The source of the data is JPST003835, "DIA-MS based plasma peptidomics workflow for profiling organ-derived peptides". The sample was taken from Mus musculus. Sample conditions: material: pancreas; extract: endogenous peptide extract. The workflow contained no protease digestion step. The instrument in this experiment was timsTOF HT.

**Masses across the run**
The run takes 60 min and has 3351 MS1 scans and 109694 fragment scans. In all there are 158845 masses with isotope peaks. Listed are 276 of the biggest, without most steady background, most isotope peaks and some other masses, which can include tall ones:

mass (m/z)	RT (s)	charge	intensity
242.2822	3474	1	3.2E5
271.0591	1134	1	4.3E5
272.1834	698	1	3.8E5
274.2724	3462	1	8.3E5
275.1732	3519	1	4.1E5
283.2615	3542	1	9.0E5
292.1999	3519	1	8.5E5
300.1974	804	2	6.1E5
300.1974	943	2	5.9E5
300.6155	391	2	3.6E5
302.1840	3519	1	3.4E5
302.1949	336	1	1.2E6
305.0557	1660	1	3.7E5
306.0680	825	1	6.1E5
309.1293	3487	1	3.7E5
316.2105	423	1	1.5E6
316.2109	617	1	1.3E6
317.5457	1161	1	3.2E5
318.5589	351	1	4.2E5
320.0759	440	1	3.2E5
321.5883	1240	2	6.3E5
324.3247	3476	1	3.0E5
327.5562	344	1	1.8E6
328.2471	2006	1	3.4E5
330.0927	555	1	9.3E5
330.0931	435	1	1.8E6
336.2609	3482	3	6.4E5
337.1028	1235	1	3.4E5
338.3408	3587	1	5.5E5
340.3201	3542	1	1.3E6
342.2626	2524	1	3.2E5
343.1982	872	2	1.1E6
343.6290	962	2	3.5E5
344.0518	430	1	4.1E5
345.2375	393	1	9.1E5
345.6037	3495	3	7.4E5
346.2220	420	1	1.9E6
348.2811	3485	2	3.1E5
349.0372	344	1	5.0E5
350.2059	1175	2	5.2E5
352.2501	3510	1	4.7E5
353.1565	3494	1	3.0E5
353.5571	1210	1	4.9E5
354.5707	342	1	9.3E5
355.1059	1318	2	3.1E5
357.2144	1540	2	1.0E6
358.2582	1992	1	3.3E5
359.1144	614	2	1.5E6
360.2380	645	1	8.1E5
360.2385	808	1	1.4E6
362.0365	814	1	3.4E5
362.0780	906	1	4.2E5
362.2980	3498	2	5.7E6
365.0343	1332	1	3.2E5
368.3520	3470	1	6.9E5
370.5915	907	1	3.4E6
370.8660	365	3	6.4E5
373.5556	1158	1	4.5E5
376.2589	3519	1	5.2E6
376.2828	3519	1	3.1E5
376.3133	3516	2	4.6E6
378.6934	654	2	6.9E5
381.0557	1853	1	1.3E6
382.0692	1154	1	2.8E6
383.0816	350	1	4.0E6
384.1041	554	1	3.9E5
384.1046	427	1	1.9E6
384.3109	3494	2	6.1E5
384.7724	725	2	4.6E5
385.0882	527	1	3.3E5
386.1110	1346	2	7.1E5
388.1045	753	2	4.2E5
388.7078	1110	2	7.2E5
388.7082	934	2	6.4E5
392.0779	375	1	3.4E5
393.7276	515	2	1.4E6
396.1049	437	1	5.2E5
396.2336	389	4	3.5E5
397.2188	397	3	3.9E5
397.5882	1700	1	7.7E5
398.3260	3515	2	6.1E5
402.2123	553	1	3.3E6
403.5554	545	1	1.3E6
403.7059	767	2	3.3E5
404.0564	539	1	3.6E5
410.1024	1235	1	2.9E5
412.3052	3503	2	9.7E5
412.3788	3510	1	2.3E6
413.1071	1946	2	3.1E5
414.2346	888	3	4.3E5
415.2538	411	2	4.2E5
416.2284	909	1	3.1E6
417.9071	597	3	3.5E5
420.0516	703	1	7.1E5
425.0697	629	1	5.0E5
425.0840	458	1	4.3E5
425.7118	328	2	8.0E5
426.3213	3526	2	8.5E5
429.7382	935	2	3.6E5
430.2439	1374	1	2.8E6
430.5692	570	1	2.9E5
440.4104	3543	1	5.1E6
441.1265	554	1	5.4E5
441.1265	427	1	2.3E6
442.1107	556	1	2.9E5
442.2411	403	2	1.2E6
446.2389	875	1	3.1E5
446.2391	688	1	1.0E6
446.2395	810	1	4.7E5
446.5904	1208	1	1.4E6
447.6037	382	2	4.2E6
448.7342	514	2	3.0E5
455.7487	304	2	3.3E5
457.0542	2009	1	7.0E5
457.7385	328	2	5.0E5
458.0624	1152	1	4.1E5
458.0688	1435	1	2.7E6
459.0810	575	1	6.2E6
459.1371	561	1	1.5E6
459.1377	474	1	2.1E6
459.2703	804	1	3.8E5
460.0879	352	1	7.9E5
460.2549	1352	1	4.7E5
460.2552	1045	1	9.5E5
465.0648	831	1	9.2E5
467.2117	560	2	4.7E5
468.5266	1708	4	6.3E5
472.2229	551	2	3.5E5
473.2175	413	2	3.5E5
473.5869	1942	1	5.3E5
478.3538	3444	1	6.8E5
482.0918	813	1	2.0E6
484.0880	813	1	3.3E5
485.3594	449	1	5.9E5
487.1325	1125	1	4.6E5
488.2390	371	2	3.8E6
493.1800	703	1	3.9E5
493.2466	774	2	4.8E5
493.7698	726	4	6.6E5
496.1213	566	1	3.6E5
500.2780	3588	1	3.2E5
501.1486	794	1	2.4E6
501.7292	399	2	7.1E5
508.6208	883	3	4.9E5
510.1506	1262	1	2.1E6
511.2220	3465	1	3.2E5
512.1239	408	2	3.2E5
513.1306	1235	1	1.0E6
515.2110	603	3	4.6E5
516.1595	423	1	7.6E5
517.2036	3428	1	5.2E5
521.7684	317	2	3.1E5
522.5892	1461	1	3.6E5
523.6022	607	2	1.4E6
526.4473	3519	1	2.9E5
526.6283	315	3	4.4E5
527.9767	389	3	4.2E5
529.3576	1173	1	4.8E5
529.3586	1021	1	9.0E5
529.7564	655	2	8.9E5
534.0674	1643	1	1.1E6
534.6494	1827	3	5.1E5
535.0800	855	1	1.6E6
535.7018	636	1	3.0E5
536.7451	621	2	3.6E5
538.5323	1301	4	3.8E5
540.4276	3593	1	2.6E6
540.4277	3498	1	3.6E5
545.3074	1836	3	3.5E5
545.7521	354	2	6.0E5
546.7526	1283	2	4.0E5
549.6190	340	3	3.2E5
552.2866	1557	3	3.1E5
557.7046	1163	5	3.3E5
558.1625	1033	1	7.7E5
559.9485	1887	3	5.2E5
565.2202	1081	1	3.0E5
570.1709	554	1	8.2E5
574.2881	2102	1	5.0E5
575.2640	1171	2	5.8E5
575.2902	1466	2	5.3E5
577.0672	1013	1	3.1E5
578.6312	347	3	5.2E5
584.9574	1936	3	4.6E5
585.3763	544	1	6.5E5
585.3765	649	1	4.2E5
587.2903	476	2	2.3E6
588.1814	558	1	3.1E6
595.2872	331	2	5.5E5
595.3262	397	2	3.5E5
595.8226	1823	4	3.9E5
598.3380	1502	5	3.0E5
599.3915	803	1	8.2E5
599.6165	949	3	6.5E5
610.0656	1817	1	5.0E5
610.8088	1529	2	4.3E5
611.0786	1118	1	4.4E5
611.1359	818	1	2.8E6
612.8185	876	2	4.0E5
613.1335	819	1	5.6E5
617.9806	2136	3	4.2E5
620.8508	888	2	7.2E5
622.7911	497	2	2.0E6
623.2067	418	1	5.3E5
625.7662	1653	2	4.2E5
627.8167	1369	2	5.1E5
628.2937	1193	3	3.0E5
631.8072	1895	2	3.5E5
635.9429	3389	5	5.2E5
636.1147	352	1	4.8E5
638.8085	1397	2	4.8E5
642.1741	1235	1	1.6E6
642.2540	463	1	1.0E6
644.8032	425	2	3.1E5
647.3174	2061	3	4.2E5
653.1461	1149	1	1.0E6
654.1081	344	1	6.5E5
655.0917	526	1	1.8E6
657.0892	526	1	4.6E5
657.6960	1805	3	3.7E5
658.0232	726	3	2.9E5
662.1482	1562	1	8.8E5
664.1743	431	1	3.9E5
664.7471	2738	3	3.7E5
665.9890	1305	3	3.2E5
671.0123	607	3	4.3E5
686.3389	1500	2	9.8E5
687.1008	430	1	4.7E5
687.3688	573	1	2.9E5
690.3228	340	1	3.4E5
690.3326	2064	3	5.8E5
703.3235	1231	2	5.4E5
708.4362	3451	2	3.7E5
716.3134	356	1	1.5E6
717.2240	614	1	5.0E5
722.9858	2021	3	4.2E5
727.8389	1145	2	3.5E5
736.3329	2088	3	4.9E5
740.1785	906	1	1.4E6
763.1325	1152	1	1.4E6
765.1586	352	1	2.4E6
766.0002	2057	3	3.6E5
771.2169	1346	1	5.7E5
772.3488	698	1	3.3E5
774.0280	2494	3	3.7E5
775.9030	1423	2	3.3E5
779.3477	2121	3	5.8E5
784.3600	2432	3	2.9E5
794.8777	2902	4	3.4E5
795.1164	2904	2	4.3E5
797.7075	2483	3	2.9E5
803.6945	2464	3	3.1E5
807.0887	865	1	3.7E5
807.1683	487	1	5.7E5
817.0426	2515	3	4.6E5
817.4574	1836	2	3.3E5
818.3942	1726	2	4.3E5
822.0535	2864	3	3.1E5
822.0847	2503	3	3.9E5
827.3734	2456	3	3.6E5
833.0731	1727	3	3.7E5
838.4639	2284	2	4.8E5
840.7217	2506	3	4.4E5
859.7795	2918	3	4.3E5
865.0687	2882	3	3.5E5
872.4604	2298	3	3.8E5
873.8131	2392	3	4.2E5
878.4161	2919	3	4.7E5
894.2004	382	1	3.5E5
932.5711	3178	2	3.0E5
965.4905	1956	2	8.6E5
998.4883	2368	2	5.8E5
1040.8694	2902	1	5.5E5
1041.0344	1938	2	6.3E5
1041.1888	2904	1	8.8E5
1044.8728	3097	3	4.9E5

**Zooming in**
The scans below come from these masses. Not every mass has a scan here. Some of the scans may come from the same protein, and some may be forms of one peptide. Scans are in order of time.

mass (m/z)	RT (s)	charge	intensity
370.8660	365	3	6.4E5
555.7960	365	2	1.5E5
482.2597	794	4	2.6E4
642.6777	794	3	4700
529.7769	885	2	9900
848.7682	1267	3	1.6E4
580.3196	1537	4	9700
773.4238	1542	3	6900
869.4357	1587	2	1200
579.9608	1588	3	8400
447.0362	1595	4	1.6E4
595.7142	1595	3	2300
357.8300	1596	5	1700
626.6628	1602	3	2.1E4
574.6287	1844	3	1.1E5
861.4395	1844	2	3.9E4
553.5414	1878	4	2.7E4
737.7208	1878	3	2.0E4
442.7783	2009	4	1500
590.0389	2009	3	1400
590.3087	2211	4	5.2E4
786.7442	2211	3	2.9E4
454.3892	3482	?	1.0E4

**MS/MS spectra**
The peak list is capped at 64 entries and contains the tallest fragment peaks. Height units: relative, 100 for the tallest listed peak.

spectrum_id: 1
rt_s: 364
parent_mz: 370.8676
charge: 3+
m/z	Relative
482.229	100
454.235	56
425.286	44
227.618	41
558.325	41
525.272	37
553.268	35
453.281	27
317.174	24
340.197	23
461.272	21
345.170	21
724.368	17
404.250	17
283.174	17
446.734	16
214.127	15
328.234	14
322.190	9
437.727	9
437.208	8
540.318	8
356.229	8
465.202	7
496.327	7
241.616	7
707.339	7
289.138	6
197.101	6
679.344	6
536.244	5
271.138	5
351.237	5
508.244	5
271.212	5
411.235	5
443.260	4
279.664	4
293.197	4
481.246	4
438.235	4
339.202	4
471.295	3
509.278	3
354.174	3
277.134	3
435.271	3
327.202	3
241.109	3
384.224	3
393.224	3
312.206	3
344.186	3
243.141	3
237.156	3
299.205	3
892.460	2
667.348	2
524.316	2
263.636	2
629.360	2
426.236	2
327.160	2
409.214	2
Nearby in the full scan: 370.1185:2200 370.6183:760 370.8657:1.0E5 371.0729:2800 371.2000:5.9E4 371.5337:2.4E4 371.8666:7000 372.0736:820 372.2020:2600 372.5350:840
Proposed sequence: GRMHAPGKGLS
ID confidence: 99%
Protein: Small ribosomal subunit protein uS15 (Rps13, P62301)
What each peak is:
| m/z | ion |
|---|---|
| 197.101 | b2-NH3 |
| 214.127 | b2 |
| 241.616 | b4^2 |
| 277.134 | b5^2 |
| 279.664 | y6^2 |
| 283.174 | PGK internal |
| 299.205 | KGL internal |
| 317.174 | a3 |
| 327.160 | b3-H2O |
| 340.197 | PGKG internal |
| 345.170 | b3 |
| 354.174 | b7^2 |
| 356.229 | GKGL internal |
| 404.250 | y4 |
| 409.214 | b8-H2O^2 |
| 437.727 | b9-H2O^2 |
| 443.260 | y5-H2O |
| 446.734 | b9^2 |
| 453.281 | PGKGL internal |
| 454.235 | a4 |
| 461.272 | y5 |
| 465.202 | b4-NH3 |
| 482.229 | b4 |
| 525.272 | a5 |
| 536.244 | b5-NH3 |
| 540.318 | y6-H2O |
| 553.268 | b5 |
| 558.325 | y6 |
| 629.360 | y7 |
| 679.344 | a7 |
| 707.339 | b7 |
| 892.460 | b9 |

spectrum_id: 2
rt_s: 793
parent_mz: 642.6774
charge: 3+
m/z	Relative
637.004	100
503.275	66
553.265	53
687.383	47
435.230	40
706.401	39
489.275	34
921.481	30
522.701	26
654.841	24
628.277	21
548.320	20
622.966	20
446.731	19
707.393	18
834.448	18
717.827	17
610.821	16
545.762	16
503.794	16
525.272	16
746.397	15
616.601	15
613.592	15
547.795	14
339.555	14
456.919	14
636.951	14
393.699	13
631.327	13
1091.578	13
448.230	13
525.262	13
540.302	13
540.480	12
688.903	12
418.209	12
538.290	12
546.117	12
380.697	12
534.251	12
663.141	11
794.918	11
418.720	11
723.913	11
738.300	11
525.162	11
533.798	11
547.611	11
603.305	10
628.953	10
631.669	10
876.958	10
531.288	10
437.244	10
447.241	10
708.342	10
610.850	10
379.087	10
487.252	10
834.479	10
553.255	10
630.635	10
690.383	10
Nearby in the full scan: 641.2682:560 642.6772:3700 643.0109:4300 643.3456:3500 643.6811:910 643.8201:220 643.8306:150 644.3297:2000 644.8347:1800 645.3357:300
Relative to scan 1, the neutral mass is about 815.43 Da heavier. Shared peaks include scan 1's b5 and b9^2. Moved by the same mass, divided by the ion's charge: scan 1's y6^2 to 687.383 (y13^2 here).
Proposed sequence: GRMHAPGKGLSQSALPYR
ID confidence: 99%
Protein: Small ribosomal subunit protein uS15 (Rps13, P62301)
What each peak is:
| m/z | ion |
|---|---|
| 418.209 | y3-NH3 |
| 435.230 | y3 |
| 446.731 | b9^2 |
| 503.275 | b10^2 |
| 525.272 | a5 |
| 531.288 | y4-NH3 |
| 548.320 | y4 |
| 553.265 | b5 |
| 610.821 | b12^2 |
| 637.004 | p-NH3^3 |
| 687.383 | y13^2 |
| 746.397 | b15^2 |
| 794.918 | b16^2 |
| 834.448 | y7 |
| 921.481 | y8 |
| 1091.578 | y10 |

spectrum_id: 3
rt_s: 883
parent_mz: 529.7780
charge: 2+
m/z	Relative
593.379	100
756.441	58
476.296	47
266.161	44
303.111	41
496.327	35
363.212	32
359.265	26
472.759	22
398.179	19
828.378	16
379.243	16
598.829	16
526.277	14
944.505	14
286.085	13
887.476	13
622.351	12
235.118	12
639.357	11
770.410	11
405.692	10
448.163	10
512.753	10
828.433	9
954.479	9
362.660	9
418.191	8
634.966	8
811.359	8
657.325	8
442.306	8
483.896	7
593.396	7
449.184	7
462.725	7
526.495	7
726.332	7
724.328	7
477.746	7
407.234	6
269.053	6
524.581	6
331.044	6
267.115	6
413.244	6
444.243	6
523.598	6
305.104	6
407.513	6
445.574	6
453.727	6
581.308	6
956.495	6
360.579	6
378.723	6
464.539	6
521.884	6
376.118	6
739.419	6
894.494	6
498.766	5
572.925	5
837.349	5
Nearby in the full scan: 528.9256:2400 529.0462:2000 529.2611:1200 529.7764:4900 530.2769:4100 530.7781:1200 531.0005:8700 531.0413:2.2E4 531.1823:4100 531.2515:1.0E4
Proposed sequence: NGMYPHKLV
ID confidence: 99%
Protein: Large ribosomal subunit protein eL6 (Rpl6, P47911)
What each peak is:
| m/z | ion |
|---|---|
| 235.118 | PH internal |
| 266.161 | HK internal |
| 286.085 | b3-NH3 |
| 303.111 | b3 |
| 359.265 | y3 |
| 363.212 | PHK internal |
| 378.723 | y6^2 |
| 379.243 | HKL internal |
| 398.179 | YPH internal |
| 405.692 | b7-H2O^2 |
| 444.243 | y7^2 |
| 448.163 | b4-H2O |
| 449.184 | GMYP internal |
| 462.725 | b8-NH3^2 |
| 472.759 | y8^2 |
| 476.296 | PHKL internal |
| 496.327 | y4 |
| 526.277 | YPHK internal |
| 593.379 | y5 |
| 739.419 | y6-NH3 |
| 756.441 | y6 |
| 811.359 | b7-NH3 |
| 828.378 | b7 |
| 887.476 | y7 |
| 944.505 | y8 |

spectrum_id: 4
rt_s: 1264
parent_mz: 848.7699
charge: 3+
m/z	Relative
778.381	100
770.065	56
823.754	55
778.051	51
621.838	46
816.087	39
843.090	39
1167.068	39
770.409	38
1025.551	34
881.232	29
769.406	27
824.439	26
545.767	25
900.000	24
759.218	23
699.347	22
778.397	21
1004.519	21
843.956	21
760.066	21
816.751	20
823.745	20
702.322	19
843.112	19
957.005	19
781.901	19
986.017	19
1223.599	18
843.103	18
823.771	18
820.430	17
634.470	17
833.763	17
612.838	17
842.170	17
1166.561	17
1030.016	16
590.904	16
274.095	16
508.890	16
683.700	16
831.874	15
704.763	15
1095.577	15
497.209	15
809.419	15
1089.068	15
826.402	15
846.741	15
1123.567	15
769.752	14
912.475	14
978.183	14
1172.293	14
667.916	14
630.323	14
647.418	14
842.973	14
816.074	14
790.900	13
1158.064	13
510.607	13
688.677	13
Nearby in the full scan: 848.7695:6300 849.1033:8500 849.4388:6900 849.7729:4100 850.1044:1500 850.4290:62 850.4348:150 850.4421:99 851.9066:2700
Proposed sequence: IVSCAGTYIHVWSINGNPIVSVNT
ID confidence: 50%
Next best: something else, 50%
Protein: WD repeat and FYVE domain-containing protein 3 (Wdfy3, Q6VNB8), if the peptide is right
What each peak is:
| m/z | ion |
|---|---|
| 778.051 | y22^3 |
| 778.381 | y22^3 13C |
| 843.090 | p-NH3^3 |
| 957.005 | y17^2 |
| 1004.519 | b19-H2O^2 |
| 1158.064 | y22-NH3^2 |
| 1166.561 | y22^2 |
| 1167.068 | y22^2 13C |

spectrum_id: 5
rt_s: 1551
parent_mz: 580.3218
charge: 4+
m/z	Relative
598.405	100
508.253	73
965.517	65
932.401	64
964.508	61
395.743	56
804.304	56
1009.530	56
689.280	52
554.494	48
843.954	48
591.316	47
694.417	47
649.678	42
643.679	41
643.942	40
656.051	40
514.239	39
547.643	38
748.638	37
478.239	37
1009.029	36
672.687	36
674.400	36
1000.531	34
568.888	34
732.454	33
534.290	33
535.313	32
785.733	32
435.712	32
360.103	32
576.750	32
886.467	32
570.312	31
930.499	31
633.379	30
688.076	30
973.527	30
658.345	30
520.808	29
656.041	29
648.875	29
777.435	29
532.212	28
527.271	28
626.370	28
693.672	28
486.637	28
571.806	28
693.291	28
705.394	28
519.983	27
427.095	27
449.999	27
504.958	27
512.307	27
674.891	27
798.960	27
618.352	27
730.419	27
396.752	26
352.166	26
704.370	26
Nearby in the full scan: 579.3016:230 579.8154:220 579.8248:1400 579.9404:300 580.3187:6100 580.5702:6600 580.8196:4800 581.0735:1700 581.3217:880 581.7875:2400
Proposed sequence: TKRVLPPNWKYESSTASALVA
ID confidence: 90%
Protein: Small ribosomal subunit protein uS15 (Rps13, P62301)
What each peak is:
| m/z | ion |
|---|---|
| 396.752 | b7^2 |
| 504.958 | b12^3 |
| 598.405 | b5 |
| 843.954 | b14^2 |
| 964.508 | b17-H2O^2 |
| 973.527 | b17^2 |
| 1000.531 | b18-NH3^2 |
| 1009.029 | b18^2 |
| 1009.530 | b18^2 13C |

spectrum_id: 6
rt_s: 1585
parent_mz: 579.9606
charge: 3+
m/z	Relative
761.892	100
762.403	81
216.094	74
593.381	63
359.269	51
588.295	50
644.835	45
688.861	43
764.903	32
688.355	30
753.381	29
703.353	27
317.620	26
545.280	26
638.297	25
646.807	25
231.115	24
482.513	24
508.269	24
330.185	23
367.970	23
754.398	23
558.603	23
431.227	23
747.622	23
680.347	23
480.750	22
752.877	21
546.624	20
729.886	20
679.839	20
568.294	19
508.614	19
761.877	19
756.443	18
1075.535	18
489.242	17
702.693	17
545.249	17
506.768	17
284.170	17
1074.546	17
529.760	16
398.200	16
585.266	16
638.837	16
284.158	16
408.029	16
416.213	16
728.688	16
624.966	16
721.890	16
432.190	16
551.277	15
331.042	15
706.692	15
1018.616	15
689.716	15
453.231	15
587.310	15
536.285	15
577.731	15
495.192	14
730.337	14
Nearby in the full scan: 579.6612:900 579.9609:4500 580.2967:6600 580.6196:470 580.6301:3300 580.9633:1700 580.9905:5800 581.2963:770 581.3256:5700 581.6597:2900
Compared with scan 3, this peptide measures about 679.32 Da heavier. Shared peaks include that scan's y3, y5 and y6.
Proposed sequence: SQFSLTNGM(ox)YPHKLV
ID confidence: 99%
Protein: Large ribosomal subunit protein eL6 (Rpl6, P47911)
What each peak is:
| m/z | ion |
|---|---|
| 216.094 | b2 |
| 359.269 | y3 |
| 416.213 | SLTN internal |
| 432.190 | b4-H2O |
| 480.750 | y8^2 |
| 545.280 | b5-H2O |
| 588.295 | y10^2 |
| 593.381 | y5 |
| 644.835 | y11^2 |
| 679.839 | y12-NH3^2 |
| 680.347 | y12-NH3^2 13C |
| 688.355 | y12^2 |
| 688.861 | y12^2 13C |
| 752.877 | y13-H2O^2 |
| 753.381 | y13-NH3^2 |
| 756.443 | y6 |
| 761.892 | y13^2 |
| 1074.546 | y9 |

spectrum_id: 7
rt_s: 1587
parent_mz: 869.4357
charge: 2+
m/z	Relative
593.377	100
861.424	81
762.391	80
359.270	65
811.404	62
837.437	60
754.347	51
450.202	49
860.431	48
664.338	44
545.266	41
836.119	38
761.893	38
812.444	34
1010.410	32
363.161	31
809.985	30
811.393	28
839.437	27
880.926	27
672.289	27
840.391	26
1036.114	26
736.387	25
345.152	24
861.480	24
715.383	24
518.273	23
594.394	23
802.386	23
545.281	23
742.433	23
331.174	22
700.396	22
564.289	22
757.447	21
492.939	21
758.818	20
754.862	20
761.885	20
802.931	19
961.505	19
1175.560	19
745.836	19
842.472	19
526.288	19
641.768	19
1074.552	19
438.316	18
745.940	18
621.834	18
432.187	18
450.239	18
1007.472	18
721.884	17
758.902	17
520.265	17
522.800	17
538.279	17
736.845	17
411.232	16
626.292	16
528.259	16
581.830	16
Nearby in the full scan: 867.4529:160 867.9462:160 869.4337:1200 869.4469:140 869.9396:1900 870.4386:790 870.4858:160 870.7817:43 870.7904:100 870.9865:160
Same neutral mass as scan 6, in a different charge state and at about the same time. Recurring here: scan 6's y3, y5, y9 and y13^2.
Proposed sequence: SQFSLTNGM(ox)YPHKLV
ID confidence: 99%
Protein: Large ribosomal subunit protein eL6 (Rpl6, P47911)
What each peak is:
| m/z | ion |
|---|---|
| 345.152 | b3-H2O |
| 359.270 | y3 |
| 363.161 | b3 |
| 432.187 | b4-H2O |
| 450.202 | b4 |
| 545.266 | b5-H2O |
| 593.377 | y5 |
| 664.338 | b6 |
| 745.836 | b13-NH3^2 |
| 754.347 | b13^2 |
| 761.893 | y13^2 |
| 802.386 | b14-NH3^2 |
| 837.437 | p-CH4SO^2 |
| 860.431 | p-H2O^2 |
| 1074.552 | y9 |

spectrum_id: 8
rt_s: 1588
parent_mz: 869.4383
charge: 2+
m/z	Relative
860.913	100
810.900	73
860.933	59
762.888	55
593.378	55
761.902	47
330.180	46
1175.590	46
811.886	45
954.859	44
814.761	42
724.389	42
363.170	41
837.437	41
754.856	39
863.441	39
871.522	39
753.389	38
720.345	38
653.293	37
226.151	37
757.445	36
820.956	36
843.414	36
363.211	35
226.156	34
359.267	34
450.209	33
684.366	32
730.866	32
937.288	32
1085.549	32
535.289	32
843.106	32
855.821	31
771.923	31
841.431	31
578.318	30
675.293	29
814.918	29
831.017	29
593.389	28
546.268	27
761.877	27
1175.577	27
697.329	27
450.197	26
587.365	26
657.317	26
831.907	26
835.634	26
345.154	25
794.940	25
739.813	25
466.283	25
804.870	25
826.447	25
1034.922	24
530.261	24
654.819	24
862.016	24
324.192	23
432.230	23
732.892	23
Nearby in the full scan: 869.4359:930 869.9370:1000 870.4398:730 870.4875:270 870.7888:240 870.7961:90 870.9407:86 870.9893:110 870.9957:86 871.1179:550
Same neutral mass as scan 6, in a different charge state and at about the same time. Shared peaks include that scan's y3, y5 and y13^2.
Proposed sequence: SQFSLTNGM(ox)YPHKLV
ID confidence: 99%
Protein: Large ribosomal subunit protein eL6 (Rpl6, P47911)
What each peak is:
| m/z | ion |
|---|---|
| 345.154 | b3-H2O |
| 359.267 | y3 |
| 363.170 | b3 |
| 450.197 | b4 |
| 546.268 | b5-NH3 |
| 593.378 | y5 |
| 753.389 | y13-NH3^2 |
| 761.902 | y13^2 |
| 810.900 | b14^2 |
| 837.437 | p-CH4SO^2 |
| 860.913 | p-NH3^2 |
| 1175.590 | y10 |

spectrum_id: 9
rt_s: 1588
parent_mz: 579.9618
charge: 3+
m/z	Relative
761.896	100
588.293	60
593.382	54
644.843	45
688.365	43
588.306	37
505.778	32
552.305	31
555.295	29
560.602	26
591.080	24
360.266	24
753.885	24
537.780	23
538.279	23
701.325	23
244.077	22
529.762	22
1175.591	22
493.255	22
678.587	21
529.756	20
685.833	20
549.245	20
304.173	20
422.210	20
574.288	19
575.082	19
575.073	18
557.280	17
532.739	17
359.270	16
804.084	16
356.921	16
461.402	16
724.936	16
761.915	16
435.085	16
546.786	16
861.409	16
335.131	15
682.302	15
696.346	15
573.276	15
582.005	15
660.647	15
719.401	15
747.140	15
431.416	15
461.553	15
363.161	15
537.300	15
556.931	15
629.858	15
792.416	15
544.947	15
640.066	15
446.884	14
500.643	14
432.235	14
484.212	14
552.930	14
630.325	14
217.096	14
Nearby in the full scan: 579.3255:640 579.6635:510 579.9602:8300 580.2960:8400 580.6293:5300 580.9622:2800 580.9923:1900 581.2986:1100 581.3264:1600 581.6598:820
Same neutral mass as scan 8, in a different charge state and at about the same time. Shared peaks include scan 8's b3, y3, y5, y10 and y13^2.
Proposed sequence: SQFSLTNGM(ox)YPHKLV
ID confidence: 99%
Protein: Large ribosomal subunit protein eL6 (Rpl6, P47911)
What each peak is:
| m/z | ion |
|---|---|
| 359.270 | y3 |
| 363.161 | b3 |
| 505.778 | y9-CH4SO^2 |
| 537.780 | y9^2 |
| 538.279 | y9^2 13C |
| 574.288 | p-NH3^3 |
| 588.293 | y10^2 |
| 593.382 | y5 |
| 644.843 | y11^2 |
| 688.365 | y12^2 |
| 761.896 | y13^2 |
| 1175.591 | y10 |

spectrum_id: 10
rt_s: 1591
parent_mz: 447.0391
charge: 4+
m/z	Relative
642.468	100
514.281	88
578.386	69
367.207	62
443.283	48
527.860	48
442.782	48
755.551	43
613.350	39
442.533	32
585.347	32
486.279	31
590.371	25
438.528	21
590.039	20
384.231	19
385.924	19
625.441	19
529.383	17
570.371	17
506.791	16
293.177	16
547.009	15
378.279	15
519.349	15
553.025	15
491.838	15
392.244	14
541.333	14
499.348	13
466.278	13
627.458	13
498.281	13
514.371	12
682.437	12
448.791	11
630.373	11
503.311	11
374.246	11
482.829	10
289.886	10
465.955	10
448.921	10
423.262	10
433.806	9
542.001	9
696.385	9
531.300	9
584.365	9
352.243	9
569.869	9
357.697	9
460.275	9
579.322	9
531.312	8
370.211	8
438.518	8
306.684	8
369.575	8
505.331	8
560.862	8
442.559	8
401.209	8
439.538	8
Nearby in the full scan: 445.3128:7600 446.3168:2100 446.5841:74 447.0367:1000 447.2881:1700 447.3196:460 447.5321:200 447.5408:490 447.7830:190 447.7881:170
Proposed sequence: QVRFVTGNKILRILK
ID confidence: 99%
Protein: Small ribosomal subunit protein uS15 (Rps13, P62301)
What each peak is:
| m/z | ion |
|---|---|
| 306.684 | b5-H2O^2 |
| 352.243 | y9^3 |
| 357.697 | b6-NH3^2 |
| 367.207 | b3-NH3 |
| 378.279 | y6^2 |
| 384.231 | b3 |
| 385.924 | y10^3 |
| 442.533 | p-H2O^4 |
| 442.782 | p-NH3^4 |
| 499.348 | y8^2 |
| 503.311 | a4 |
| 506.791 | b9-H2O^2 |
| 514.281 | b4-NH3 |
| 519.349 | y9-NH3^2 |
| 527.860 | y9^2 |
| 529.383 | y4 |
| 531.300 | b4 |
| 547.009 | b14^3 |
| 553.025 | y14^3 |
| 569.869 | y10-NH3^2 |
| 578.386 | y10^2 |
| 613.350 | b5-NH3 |
| 625.441 | y5-NH3 |
| 630.373 | b5 |
| 642.468 | y5 |
| 755.551 | y6 |

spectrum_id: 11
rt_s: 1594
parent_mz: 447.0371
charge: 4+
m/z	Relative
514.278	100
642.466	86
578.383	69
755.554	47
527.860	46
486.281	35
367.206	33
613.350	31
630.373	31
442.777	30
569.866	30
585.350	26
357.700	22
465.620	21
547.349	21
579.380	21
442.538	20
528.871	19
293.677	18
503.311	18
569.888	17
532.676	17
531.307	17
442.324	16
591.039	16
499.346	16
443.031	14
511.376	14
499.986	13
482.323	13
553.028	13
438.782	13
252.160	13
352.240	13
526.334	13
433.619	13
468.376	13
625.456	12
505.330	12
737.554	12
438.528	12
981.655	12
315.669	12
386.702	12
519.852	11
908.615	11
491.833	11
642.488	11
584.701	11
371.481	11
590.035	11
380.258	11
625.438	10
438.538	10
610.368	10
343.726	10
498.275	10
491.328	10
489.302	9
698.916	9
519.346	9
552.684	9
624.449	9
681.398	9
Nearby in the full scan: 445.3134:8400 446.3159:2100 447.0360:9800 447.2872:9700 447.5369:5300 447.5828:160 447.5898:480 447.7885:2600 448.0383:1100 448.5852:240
The same precursor as scan 10 and at about the same time. Shared peaks include scan 10's b5, y5, y6, y8^2, y9^2, y9^3, y10^2 and y14^3.
Proposed sequence: QVRFVTGNKILRILK
ID confidence: 99%
Protein: Small ribosomal subunit protein uS15 (Rps13, P62301)
What each peak is:
| m/z | ion |
|---|---|
| 352.240 | y9^3 |
| 357.700 | b6-NH3^2 |
| 367.206 | b3-NH3 |
| 442.324 | y7^2 |
| 442.538 | p-H2O^4 |
| 442.777 | p-NH3^4 |
| 443.031 | p-NH3^4 13C |
| 499.346 | y8^2 |
| 503.311 | a4 |
| 511.376 | y4-H2O |
| 514.278 | b4-NH3 |
| 519.346 | y9-NH3^2 |
| 519.852 | y9-NH3^2 13C |
| 527.860 | y9^2 |
| 531.307 | b4 |
| 553.028 | y14^3 |
| 569.866 | y10-NH3^2 |
| 578.383 | y10^2 |
| 613.350 | b5-NH3 |
| 625.438 | y5-NH3 |
| 630.373 | b5 |
| 642.466 | y5 |
| 755.554 | y6 |

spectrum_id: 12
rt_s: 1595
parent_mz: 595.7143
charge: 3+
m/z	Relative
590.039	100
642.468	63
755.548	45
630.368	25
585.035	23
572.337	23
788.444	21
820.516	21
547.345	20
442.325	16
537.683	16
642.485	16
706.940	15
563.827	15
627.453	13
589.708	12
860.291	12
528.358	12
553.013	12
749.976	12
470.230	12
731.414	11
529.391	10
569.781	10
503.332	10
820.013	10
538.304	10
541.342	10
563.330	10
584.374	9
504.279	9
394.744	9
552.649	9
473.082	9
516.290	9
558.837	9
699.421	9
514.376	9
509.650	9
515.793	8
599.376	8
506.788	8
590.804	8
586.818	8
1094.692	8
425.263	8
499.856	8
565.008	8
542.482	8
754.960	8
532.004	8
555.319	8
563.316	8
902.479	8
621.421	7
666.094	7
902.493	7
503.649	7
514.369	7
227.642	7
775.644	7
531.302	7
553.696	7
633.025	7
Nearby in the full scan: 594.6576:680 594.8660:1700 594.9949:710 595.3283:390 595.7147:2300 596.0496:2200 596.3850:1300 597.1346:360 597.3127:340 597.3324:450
Same neutral mass as scan 11, at another charge and at about the same time. The peaks in common include that scan's b4, b5, y5, y6 and y7^2.
Proposed sequence: QVRFVTGNKILRILK
ID confidence: 99%
Protein: Small ribosomal subunit protein uS15 (Rps13, P62301)
What each peak is:
| m/z | ion |
|---|---|
| 442.325 | y7^2 |
| 506.788 | b9-H2O^2 |
| 515.793 | b9^2 |
| 516.290 | b9^2 13C |
| 529.391 | y4 |
| 531.302 | b4 |
| 563.330 | b10-H2O^2 |
| 563.827 | b10-NH3^2 |
| 572.337 | b10^2 |
| 589.708 | p-H2O^3 |
| 590.039 | p-NH3^3 |
| 630.368 | b5 |
| 642.468 | y5 |
| 706.940 | b12^2 |
| 731.414 | b6 |
| 754.960 | b13-NH3^2 |
| 755.548 | y6 |
| 788.444 | b7 |
| 820.013 | b14^2 |
| 820.516 | y14-NH3^2 |
| 902.479 | b8 |

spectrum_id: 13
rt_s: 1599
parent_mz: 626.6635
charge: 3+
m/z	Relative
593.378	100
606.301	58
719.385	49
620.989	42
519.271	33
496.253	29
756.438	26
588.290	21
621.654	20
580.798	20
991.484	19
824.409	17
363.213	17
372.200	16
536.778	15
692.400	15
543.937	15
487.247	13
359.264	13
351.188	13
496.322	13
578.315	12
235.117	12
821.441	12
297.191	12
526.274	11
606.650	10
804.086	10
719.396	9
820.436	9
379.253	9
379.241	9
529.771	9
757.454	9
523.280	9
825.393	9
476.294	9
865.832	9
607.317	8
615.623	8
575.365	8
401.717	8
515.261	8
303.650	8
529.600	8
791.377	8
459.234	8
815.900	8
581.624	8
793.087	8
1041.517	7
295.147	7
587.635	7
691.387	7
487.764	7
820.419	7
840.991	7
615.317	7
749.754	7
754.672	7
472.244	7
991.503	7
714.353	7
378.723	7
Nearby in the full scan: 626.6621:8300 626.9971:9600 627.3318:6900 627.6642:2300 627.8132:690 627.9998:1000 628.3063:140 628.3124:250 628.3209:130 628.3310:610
Against scan 3, this peptide measures about 819.43 Da heavier. The peaks in common include that scan's y3, y4, y5, y6 and y6^2.
Proposed sequence: RSQFSLTNGMYPHKLV
ID confidence: 99%
Protein: Large ribosomal subunit protein eL6 (Rpl6, P47911)
What each peak is:
| m/z | ion |
|---|---|
| 297.191 | y5^2 |
| 303.650 | b5^2 |
| 351.188 | b6-H2O^2 |
| 359.264 | y3 |
| 363.213 | PHK internal |
| 372.200 | b3 |
| 378.723 | y6^2 |
| 401.717 | b7-H2O^2 |
| 459.234 | b8-NH3^2 |
| 487.247 | b9-H2O^2 |
| 496.253 | b9^2 |
| 496.322 | y4 |
| 519.271 | b4 |
| 529.771 | y9^2 |
| 588.290 | b5-H2O |
| 593.378 | y5 |
| 606.301 | b5 |
| 620.989 | p-NH3^3 |
| 691.387 | a6 |
| 719.385 | b6 |
| 756.438 | y6 |
| 815.900 | b14-NH3^2 |
| 820.436 | b7 |
| 824.409 | b14^2 |
| 991.503 | b9 |
| 1041.517 | y9-NH3 |

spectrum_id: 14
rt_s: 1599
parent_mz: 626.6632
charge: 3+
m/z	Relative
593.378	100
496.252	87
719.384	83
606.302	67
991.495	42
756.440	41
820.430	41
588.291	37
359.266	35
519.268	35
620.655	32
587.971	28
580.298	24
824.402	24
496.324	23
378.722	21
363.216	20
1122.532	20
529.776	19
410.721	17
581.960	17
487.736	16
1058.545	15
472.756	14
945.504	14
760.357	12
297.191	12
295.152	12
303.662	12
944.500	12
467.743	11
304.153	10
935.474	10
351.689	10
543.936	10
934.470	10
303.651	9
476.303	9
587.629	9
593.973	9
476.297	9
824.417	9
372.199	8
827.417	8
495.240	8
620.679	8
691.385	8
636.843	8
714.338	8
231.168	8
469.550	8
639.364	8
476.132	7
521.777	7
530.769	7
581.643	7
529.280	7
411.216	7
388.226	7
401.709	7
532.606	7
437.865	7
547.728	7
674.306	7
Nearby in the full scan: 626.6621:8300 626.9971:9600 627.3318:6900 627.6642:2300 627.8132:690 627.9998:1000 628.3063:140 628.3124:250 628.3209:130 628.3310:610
Same precursor as scan 13 and at about the same time. The peaks in common include that scan's b14^2, y3, y4, y5, y5^2, y6, y6^2 and y9^2.
Proposed sequence: RSQFSLTNGMYPHKLV
ID confidence: 99%
Protein: Large ribosomal subunit protein eL6 (Rpl6, P47911)
What each peak is:
| m/z | ion |
|---|---|
| 231.168 | y2 |
| 297.191 | y5^2 |
| 303.651 | b5^2 |
| 359.266 | y3 |
| 363.216 | PHK internal |
| 372.199 | b3 |
| 378.722 | y6^2 |
| 401.709 | b7-H2O^2 |
| 410.721 | b7^2 |
| 467.743 | b8^2 |
| 472.756 | y8^2 |
| 476.297 | PHKL internal |
| 487.736 | b9-NH3^2 |
| 496.252 | b9^2 |
| 496.324 | y4 |
| 519.268 | b4 |
| 529.776 | y9^2 |
| 580.298 | y10^2 |
| 588.291 | b5-H2O |
| 593.378 | y5 |
| 606.302 | b5 |
| 620.655 | p-H2O^3 |
| 636.843 | y11^2 |
| 691.385 | a6 |
| 719.384 | b6 |
| 756.440 | y6 |
| 760.357 | b13^2 |
| 820.430 | b7 |
| 824.402 | b14^2 |
| 934.470 | b8 |
| 935.474 | b8 13C |
| 944.500 | y8 |
| 991.495 | b9 |
| 1058.545 | y9 |
| 1122.532 | b10 |

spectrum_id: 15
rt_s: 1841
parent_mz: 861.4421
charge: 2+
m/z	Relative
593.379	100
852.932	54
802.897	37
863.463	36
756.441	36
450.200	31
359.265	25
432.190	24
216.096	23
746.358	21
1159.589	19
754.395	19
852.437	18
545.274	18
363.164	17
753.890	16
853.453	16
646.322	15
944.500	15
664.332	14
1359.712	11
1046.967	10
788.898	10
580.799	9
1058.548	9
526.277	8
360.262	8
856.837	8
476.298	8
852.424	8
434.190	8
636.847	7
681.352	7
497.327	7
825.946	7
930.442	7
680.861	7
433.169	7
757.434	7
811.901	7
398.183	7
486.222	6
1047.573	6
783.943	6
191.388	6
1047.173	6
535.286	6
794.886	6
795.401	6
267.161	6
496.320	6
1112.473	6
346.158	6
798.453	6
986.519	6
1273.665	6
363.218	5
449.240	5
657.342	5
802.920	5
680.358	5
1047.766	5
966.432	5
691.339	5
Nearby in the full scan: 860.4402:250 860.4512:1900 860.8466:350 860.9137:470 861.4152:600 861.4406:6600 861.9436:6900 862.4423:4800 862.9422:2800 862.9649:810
Against scan 7, the neutral mass is about 15.99 Da lighter. Shared peaks include scan 7's b3, b4, b6, y3 and y5. Shifted by that mass, divided by the ion's charge: scan 7's b13^2 to 746.358, y9 to 1058.548, y13^2 to 753.890.
Proposed sequence: SQFSLTNGMYPHKLV
ID confidence: 99%
Protein: Large ribosomal subunit protein eL6 (Rpl6, P47911)
What each peak is:
| m/z | ion |
|---|---|
| 216.096 | b2 |
| 359.265 | y3 |
| 363.164 | b3 |
| 398.183 | YPH internal |
| 432.190 | b4-H2O |
| 433.169 | b4-NH3 |
| 449.240 | FSLT internal |
| 450.200 | b4 |
| 476.298 | PHKL internal |
| 496.320 | y4 |
| 526.277 | YPHK internal |
| 545.274 | b5-H2O |
| 593.379 | y5 |
| 636.847 | y11^2 |
| 646.322 | b6-H2O |
| 664.332 | b6 |
| 680.358 | y12^2 |
| 680.861 | y12^2 13C |
| 746.358 | b13^2 |
| 753.890 | y13^2 |
| 754.395 | y13^2 13C |
| 756.441 | y6 |
| 802.897 | b14^2 |
| 852.437 | p-H2O^2 |
| 852.932 | p-NH3^2 |
| 944.500 | y8 |
| 966.432 | b9 |
| 1058.548 | y9 |
| 1112.473 | b10-NH3 |
| 1159.589 | y10 |
| 1359.712 | y12 |

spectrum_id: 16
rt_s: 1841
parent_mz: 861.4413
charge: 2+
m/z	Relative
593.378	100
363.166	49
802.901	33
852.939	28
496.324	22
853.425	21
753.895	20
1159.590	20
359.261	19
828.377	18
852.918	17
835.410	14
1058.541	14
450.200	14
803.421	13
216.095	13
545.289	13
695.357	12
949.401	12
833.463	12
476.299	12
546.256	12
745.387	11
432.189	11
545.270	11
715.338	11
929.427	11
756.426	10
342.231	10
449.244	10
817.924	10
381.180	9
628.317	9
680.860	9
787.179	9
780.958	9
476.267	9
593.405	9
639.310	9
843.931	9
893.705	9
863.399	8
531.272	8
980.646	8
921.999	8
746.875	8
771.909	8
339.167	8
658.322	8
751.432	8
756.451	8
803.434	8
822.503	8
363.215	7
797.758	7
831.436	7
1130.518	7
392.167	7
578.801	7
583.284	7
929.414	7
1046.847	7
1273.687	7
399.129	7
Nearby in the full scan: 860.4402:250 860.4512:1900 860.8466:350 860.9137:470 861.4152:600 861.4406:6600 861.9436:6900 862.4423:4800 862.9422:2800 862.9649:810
Same precursor as scan 15 and at about the same time. Shared peaks include scan 15's b14^2, y3, y4, y5, y6, y9, y10 and y13^2.
Proposed sequence: SQFSLTNGMYPHKLV
ID confidence: 99%
Protein: Large ribosomal subunit protein eL6 (Rpl6, P47911)
What each peak is:
| m/z | ion |
|---|---|
| 216.095 | b2 |
| 359.261 | y3 |
| 363.166 | b3 |
| 363.215 | PHK internal |
| 392.167 | MYP internal |
| 432.189 | b4-H2O |
| 450.200 | b4 |
| 476.299 | PHKL internal |
| 496.324 | y4 |
| 545.270 | b5-H2O |
| 546.256 | b5-NH3 |
| 593.378 | y5 |
| 628.317 | y11-NH3^2 |
| 745.387 | y13-NH3^2 |
| 753.895 | y13^2 |
| 756.451 | y6 |
| 802.901 | b14^2 |
| 817.924 | y14^2 |
| 835.410 | b8 |
| 852.918 | p-NH3^2 |
| 853.425 | p-NH3^2 13C |
| 949.401 | b9-NH3 |
| 1058.541 | y9 |
| 1159.590 | y10 |

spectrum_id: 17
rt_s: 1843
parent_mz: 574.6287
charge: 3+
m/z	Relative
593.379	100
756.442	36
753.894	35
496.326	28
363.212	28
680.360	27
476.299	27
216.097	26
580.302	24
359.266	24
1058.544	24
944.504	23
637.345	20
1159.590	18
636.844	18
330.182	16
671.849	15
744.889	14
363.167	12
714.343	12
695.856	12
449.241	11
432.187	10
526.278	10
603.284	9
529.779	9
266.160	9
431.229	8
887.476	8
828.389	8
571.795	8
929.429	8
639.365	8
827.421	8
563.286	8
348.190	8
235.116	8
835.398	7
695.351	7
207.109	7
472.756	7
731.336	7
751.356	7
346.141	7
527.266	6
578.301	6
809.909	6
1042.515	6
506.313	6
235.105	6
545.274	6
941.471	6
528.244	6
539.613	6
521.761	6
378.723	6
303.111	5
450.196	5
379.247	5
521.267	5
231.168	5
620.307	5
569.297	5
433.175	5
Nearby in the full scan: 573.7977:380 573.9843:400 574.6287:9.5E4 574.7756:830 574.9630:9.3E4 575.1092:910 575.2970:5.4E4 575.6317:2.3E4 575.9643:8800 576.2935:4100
The same neutral mass as scan 16, at another charge and at about the same time. The peaks in common include scan 16's b8, y3, y4, y5, y6, y9, y10 and y13^2.
Proposed sequence: SQFSLTNGMYPHKLV
ID confidence: 99%
Protein: Large ribosomal subunit protein eL6 (Rpl6, P47911)
What each peak is:
| m/z | ion |
|---|---|
| 216.097 | b2 |
| 231.168 | y2 |
| 266.160 | HK internal |
| 303.111 | NGM internal |
| 330.182 | FSL-H2O internal |
| 346.141 | b3-NH3 |
| 348.190 | FSL internal |
| 359.266 | y3 |
| 363.167 | b3 |
| 363.212 | PHK internal |
| 378.723 | y6^2 |
| 379.247 | HKL internal |
| 432.187 | b4-H2O |
| 433.175 | b4-NH3 |
| 449.241 | FSLT internal |
| 450.196 | b4 |
| 472.756 | y8^2 |
| 476.299 | PHKL internal |
| 496.326 | y4 |
| 521.267 | y9-NH3^2 |
| 526.278 | YPHK internal |
| 529.779 | y9^2 |
| 545.274 | b5-H2O |
| 563.286 | b5 |
| 580.302 | y10^2 |
| 593.379 | y5 |
| 636.844 | y11^2 |
| 637.345 | y11^2 13C |
| 671.849 | y12-NH3^2 |
| 680.360 | y12^2 |
| 744.889 | y13-H2O^2 |
| 753.894 | y13^2 |
| 756.442 | y6 |
| 835.398 | b8 |
| 887.476 | y7 |
| 944.504 | y8 |
| 1058.544 | y9 |
| 1159.590 | y10 |

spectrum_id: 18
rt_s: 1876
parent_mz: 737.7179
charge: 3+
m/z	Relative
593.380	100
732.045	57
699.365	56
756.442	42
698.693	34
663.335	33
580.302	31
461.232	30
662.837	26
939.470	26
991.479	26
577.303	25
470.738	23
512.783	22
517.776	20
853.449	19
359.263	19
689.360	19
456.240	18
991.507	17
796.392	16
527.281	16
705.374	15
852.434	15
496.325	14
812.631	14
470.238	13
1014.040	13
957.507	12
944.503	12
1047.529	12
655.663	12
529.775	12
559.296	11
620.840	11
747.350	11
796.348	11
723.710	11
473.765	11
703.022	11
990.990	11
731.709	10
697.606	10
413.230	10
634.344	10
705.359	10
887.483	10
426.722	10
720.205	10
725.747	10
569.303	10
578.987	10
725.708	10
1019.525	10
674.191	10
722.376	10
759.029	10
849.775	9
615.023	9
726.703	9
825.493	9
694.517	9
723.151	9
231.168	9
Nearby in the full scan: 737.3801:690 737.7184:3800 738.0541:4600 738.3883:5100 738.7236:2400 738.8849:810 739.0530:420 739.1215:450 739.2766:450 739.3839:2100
Against scan 13, this peptide measures about 333.16 Da heavier. Recurring here: scan 13's y3, y4, y5, y6 and y9^2. Shifted by that mass, divided by the ion's charge: that scan's b3 to 705.374 (b6 here), b4 to 852.434 (b7 here), b5 to 939.470 (b8 here), b5^2 to 470.238 (b8^2 here), b9^2 to 662.837 (b12^2 here).
Proposed sequence: GYLRSQFSLTNGMYPHKLV
ID confidence: 99%
Protein: Large ribosomal subunit protein eL6 (Rpl6, P47911)
What each peak is:
| m/z | ion |
|---|---|
| 231.168 | y2 |
| 359.263 | y3 |
| 426.722 | b7^2 |
| 461.232 | b8-H2O^2 |
| 470.238 | b8^2 |
| 496.325 | y4 |
| 517.776 | b9-H2O^2 |
| 529.775 | y9^2 |
| 559.296 | b5-H2O |
| 577.303 | b5 |
| 580.302 | y10^2 |
| 593.380 | y5 |
| 662.837 | b12^2 |
| 663.335 | b12^2 13C |
| 705.374 | b6 |
| 731.709 | p-H2O^3 |
| 732.045 | p-NH3^3 |
| 756.442 | y6 |
| 852.434 | b7 |
| 887.483 | y7 |
| 939.470 | b8 |
| 944.503 | y8 |
| 990.990 | b17^2 |
| 1047.529 | b18^2 |

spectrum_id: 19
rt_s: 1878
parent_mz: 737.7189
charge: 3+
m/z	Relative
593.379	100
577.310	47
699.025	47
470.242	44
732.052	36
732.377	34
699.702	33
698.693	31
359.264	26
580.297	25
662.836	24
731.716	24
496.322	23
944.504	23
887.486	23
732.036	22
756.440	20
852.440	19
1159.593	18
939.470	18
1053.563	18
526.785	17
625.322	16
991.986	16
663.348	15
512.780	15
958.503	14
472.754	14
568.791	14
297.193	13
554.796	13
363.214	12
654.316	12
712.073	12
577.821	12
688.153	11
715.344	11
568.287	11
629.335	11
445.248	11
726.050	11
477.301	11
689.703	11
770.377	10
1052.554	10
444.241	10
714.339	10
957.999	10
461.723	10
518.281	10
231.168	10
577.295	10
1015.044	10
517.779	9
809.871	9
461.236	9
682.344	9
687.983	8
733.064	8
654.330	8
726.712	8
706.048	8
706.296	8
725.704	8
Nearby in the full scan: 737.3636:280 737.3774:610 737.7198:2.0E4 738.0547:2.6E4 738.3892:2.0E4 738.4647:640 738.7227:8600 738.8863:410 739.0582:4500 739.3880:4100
Same precursor as scan 18 and at about the same time. The peaks in common include that scan's y2, y3, y4, y5, y6, y7, y8 and y10^2.
Proposed sequence: GYLRSQFSLTNGMYPHKLV
ID confidence: 99%
Protein: Large ribosomal subunit protein eL6 (Rpl6, P47911)
What each peak is:
| m/z | ion |
|---|---|
| 231.168 | y2 |
| 297.193 | y5^2 |
| 359.264 | y3 |
| 363.214 | PHK internal |
| 444.241 | y7^2 |
| 461.236 | b8-H2O^2 |
| 461.723 | b8-NH3^2 |
| 470.242 | b8^2 |
| 472.754 | y8^2 |
| 496.322 | y4 |
| 517.779 | b9-H2O^2 |
| 518.281 | b9-H2O^2 13C |
| 526.785 | b9^2 |
| 568.287 | b10-H2O^2 |
| 568.791 | b10-NH3^2 |
| 577.310 | b5 |
| 580.297 | y10^2 |
| 593.379 | y5 |
| 625.322 | b11-H2O^2 |
| 654.316 | b12-NH3^2 |
| 662.836 | b12^2 |
| 731.716 | p-H2O^3 |
| 732.036 | p-NH3^3 |
| 732.052 | p-H2O^3 13C |
| 756.440 | y6 |
| 852.440 | b7 |
| 887.486 | y7 |
| 939.470 | b8 |
| 944.504 | y8 |
| 1052.554 | b9 |
| 1159.593 | y10 |

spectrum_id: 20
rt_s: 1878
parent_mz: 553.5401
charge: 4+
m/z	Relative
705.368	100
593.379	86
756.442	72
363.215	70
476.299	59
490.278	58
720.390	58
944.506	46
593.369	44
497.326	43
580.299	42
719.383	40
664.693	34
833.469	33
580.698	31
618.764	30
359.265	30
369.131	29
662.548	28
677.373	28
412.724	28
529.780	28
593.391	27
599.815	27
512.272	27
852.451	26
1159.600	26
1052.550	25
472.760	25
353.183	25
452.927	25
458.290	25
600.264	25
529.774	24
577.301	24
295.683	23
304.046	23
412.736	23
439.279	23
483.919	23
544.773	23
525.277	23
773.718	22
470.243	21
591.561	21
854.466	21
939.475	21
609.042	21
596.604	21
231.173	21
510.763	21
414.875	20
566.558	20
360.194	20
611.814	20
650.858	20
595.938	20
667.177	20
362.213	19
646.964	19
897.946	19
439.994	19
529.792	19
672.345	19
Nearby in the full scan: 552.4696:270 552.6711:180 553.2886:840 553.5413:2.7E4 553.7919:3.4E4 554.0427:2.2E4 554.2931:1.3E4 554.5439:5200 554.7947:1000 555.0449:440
The same neutral mass as scan 18, in a different charge state and at about the same time. Recurring here: that scan's b8^2, y2, y3, y5, y6, y8, y9^2 and y10^2.
Proposed sequence: GYLRSQFSLTNGMYPHKLV
ID confidence: 99%
Protein: Large ribosomal subunit protein eL6 (Rpl6, P47911)
What each peak is:
| m/z | ion |
|---|---|
| 231.173 | y2 |
| 353.183 | b6^2 |
| 359.265 | y3 |
| 363.215 | PHK internal |
| 470.243 | b8^2 |
| 472.760 | y8^2 |
| 476.299 | PHKL internal |
| 490.278 | b4 |
| 529.774 | y9^2 |
| 577.301 | b5 |
| 580.299 | y10^2 |
| 593.379 | y5 |
| 677.373 | a6 |
| 705.368 | b6 |
| 756.442 | y6 |
| 852.451 | b7 |
| 939.475 | b8 |
| 944.506 | y8 |
| 1052.550 | b9 |
| 1159.600 | y10 |

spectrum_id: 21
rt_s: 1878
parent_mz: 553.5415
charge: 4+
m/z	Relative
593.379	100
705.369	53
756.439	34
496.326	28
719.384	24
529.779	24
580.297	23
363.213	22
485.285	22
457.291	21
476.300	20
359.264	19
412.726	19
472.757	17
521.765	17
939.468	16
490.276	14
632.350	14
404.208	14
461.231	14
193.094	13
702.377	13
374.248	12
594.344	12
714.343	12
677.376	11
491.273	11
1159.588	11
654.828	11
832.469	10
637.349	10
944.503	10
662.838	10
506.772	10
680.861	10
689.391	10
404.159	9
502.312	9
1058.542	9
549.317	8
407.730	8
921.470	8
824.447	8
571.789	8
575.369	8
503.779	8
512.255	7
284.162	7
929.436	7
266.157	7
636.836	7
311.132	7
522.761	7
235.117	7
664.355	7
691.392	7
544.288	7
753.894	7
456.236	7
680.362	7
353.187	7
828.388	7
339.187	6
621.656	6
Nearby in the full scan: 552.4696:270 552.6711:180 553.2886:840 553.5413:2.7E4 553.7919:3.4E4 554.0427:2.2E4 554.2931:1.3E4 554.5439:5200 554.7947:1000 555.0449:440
Same neutral mass as scan 19, in a different charge state and at about the same time. The peaks in common include that scan's y3, y4, y5, y6, y8, y8^2, y10 and y10^2.
Proposed sequence: GYLRSQFSLTNGMYPHKLV
ID confidence: 99%
Protein: Large ribosomal subunit protein eL6 (Rpl6, P47911)
What each peak is:
| m/z | ion |
|---|---|
| 193.094 | a2 |
| 235.117 | PH internal |
| 353.187 | b6^2 |
| 359.264 | y3 |
| 363.213 | PHK internal |
| 404.159 | TNGM internal |
| 461.231 | b8-H2O^2 |
| 472.757 | y8^2 |
| 476.300 | PHKL internal |
| 485.285 | LRSQ internal |
| 490.276 | b4 |
| 496.326 | y4 |
| 529.779 | y9^2 |
| 571.789 | y10-NH3^2 |
| 580.297 | y10^2 |
| 593.379 | y5 |
| 636.836 | y11^2 |
| 662.838 | b12^2 |
| 664.355 | y17^3 |
| 677.376 | a6 |
| 680.362 | y12^2 |
| 680.861 | y12^2 13C |
| 705.369 | b6 |
| 753.894 | y13^2 |
| 756.439 | y6 |
| 921.470 | b8-H2O |
| 939.468 | b8 |
| 944.503 | y8 |
| 1058.542 | y9 |
| 1159.588 | y10 |

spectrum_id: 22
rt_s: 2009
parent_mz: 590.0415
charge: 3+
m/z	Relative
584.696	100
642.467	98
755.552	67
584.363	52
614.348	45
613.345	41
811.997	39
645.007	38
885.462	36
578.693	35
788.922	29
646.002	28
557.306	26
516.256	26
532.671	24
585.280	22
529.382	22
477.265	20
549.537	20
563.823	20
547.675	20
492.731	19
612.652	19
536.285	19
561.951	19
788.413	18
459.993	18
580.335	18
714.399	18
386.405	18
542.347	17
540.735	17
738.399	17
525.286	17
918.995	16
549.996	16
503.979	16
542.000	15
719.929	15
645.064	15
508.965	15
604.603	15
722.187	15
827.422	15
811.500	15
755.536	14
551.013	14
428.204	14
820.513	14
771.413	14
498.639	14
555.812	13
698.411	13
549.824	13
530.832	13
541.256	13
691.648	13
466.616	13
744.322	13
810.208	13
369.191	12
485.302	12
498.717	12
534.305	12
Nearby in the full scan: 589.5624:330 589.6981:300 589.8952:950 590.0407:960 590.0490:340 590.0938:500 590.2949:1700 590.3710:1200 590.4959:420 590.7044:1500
Compared with scan 11, this peptide measures about 17.02 Da lighter. Shared peaks include that scan's y5 and y6. Shifted by that mass: scan 11's b5 to 613.345.
Proposed sequence: (pyro)-QVRFVTGNKILRILK
ID confidence: 99%
Protein: Small ribosomal subunit protein uS15 (Rps13, P62301)
What each peak is:
| m/z | ion |
|---|---|
| 529.382 | y4 |
| 563.823 | b10^2 |
| 584.363 | p-NH3^3 |
| 584.696 | p-NH3^3 13C |
| 613.345 | b5 |
| 642.467 | y5 |
| 698.411 | b12^2 |
| 714.399 | b6 |
| 755.552 | y6 |
| 771.413 | b7 |
| 811.500 | b14^2 |
| 885.462 | b8 |

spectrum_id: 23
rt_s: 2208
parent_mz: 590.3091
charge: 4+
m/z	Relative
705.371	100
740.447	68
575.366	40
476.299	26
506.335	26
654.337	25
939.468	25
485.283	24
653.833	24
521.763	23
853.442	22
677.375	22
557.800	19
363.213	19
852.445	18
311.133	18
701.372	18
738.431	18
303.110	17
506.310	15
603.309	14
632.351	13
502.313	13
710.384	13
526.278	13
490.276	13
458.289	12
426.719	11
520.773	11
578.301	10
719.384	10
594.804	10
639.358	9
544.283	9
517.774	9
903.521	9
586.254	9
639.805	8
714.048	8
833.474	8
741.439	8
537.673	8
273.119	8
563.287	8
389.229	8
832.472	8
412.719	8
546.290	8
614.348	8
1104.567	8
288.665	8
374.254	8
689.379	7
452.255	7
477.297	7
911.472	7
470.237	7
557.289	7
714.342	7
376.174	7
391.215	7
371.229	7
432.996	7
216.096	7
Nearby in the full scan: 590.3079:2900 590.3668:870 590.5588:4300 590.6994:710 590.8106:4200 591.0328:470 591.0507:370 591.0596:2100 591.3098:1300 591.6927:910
Against scan 21, this peptide measures about 147.07 Da heavier. Recurring here: scan 21's b4, b6 and b8. Moved by the same mass, divided by the ion's charge: that scan's b6^2 to 426.719 (b7^2 here), y3 to 506.335 (y4 here), y5 to 740.447 (y6 here), y6 to 903.521 (y7 here), y8^2 to 546.290 (y9^2 here).
Proposed sequence: GYLRSQFSLTNGMYPHKLVF
ID confidence: 99%
Protein: Large ribosomal subunit protein eL6 (Rpl6, P47911)
What each peak is:
| m/z | ion |
|---|---|
| 273.119 | TNG internal |
| 303.110 | NGM internal |
| 363.213 | PHK internal |
| 426.719 | b7^2 |
| 452.255 | y7^2 |
| 470.237 | b8^2 |
| 476.299 | PHKL internal |
| 485.283 | LRSQ internal |
| 490.276 | b4 |
| 506.335 | y4 |
| 517.774 | y8^2 |
| 526.278 | YPHK internal |
| 546.290 | y9^2 |
| 575.366 | PHKLV internal |
| 594.804 | y10-NH3^2 |
| 603.309 | y10^2 |
| 653.833 | y11^2 |
| 654.337 | y11^2 13C |
| 677.375 | a6 |
| 701.372 | y12-H2O^2 |
| 705.371 | b6 |
| 710.384 | y12^2 |
| 740.447 | y6 |
| 852.445 | b7 |
| 903.521 | y7 |
| 911.472 | a8 |
| 939.468 | b8 |

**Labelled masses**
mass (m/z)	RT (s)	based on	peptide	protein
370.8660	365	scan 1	GRMHAPGKGLS	Rps13
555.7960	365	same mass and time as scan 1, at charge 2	GRMHAPGKGLS	Rps13
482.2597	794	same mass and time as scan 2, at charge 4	GRMHAPGKGLSQSALPYR	Rps13
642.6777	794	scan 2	GRMHAPGKGLSQSALPYR	Rps13
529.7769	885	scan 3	NGMYPHKLV	Rpl6
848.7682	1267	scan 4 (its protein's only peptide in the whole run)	IVSCAGTYIHVWSINGNPIVSVNT (only a guess)	Wdfy3, if the peptide is right (rests on one peptide)
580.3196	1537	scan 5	TKRVLPPNWKYESSTASALVA	Rps13
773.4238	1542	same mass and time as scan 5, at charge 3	TKRVLPPNWKYESSTASALVA	Rps13
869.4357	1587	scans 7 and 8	SQFSLTNGM(ox)YPHKLV	Rpl6
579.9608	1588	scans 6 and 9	SQFSLTNGM(ox)YPHKLV	Rpl6
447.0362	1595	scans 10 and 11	QVRFVTGNKILRILK	Rps13
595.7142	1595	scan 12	QVRFVTGNKILRILK	Rps13
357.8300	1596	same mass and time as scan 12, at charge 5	QVRFVTGNKILRILK	Rps13
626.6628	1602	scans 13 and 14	RSQFSLTNGMYPHKLV	Rpl6
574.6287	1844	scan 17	SQFSLTNGMYPHKLV	Rpl6
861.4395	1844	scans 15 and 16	SQFSLTNGMYPHKLV	Rpl6
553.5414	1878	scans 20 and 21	GYLRSQFSLTNGMYPHKLV	Rpl6
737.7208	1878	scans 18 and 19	GYLRSQFSLTNGMYPHKLV	Rpl6
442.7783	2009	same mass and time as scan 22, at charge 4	(pyro)-QVRFVTGNKILRILK	Rps13
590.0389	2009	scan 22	(pyro)-QVRFVTGNKILRILK	Rps13
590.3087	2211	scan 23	GYLRSQFSLTNGMYPHKLVF	Rpl6
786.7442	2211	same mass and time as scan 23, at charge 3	GYLRSQFSLTNGMYPHKLVF	Rpl6
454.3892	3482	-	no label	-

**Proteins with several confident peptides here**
- Scans 1, 2, 5, 10, 11, 12 and 22: 4 peptides of Small ribosomal subunit protein uS15 (Rps13, P62301). These scans cover residues 2-19, 62-76 and 131-151 of its 151 residues.
- Scans 3, 6, 7, 8, 9, 13, 14, 15, 16, 17, 18, 19, 20, 21 and 23: 5 peptides of Large ribosomal subunit protein eL6 (Rpl6, P47911). These scans cover residues 277-296 of its 296 residues.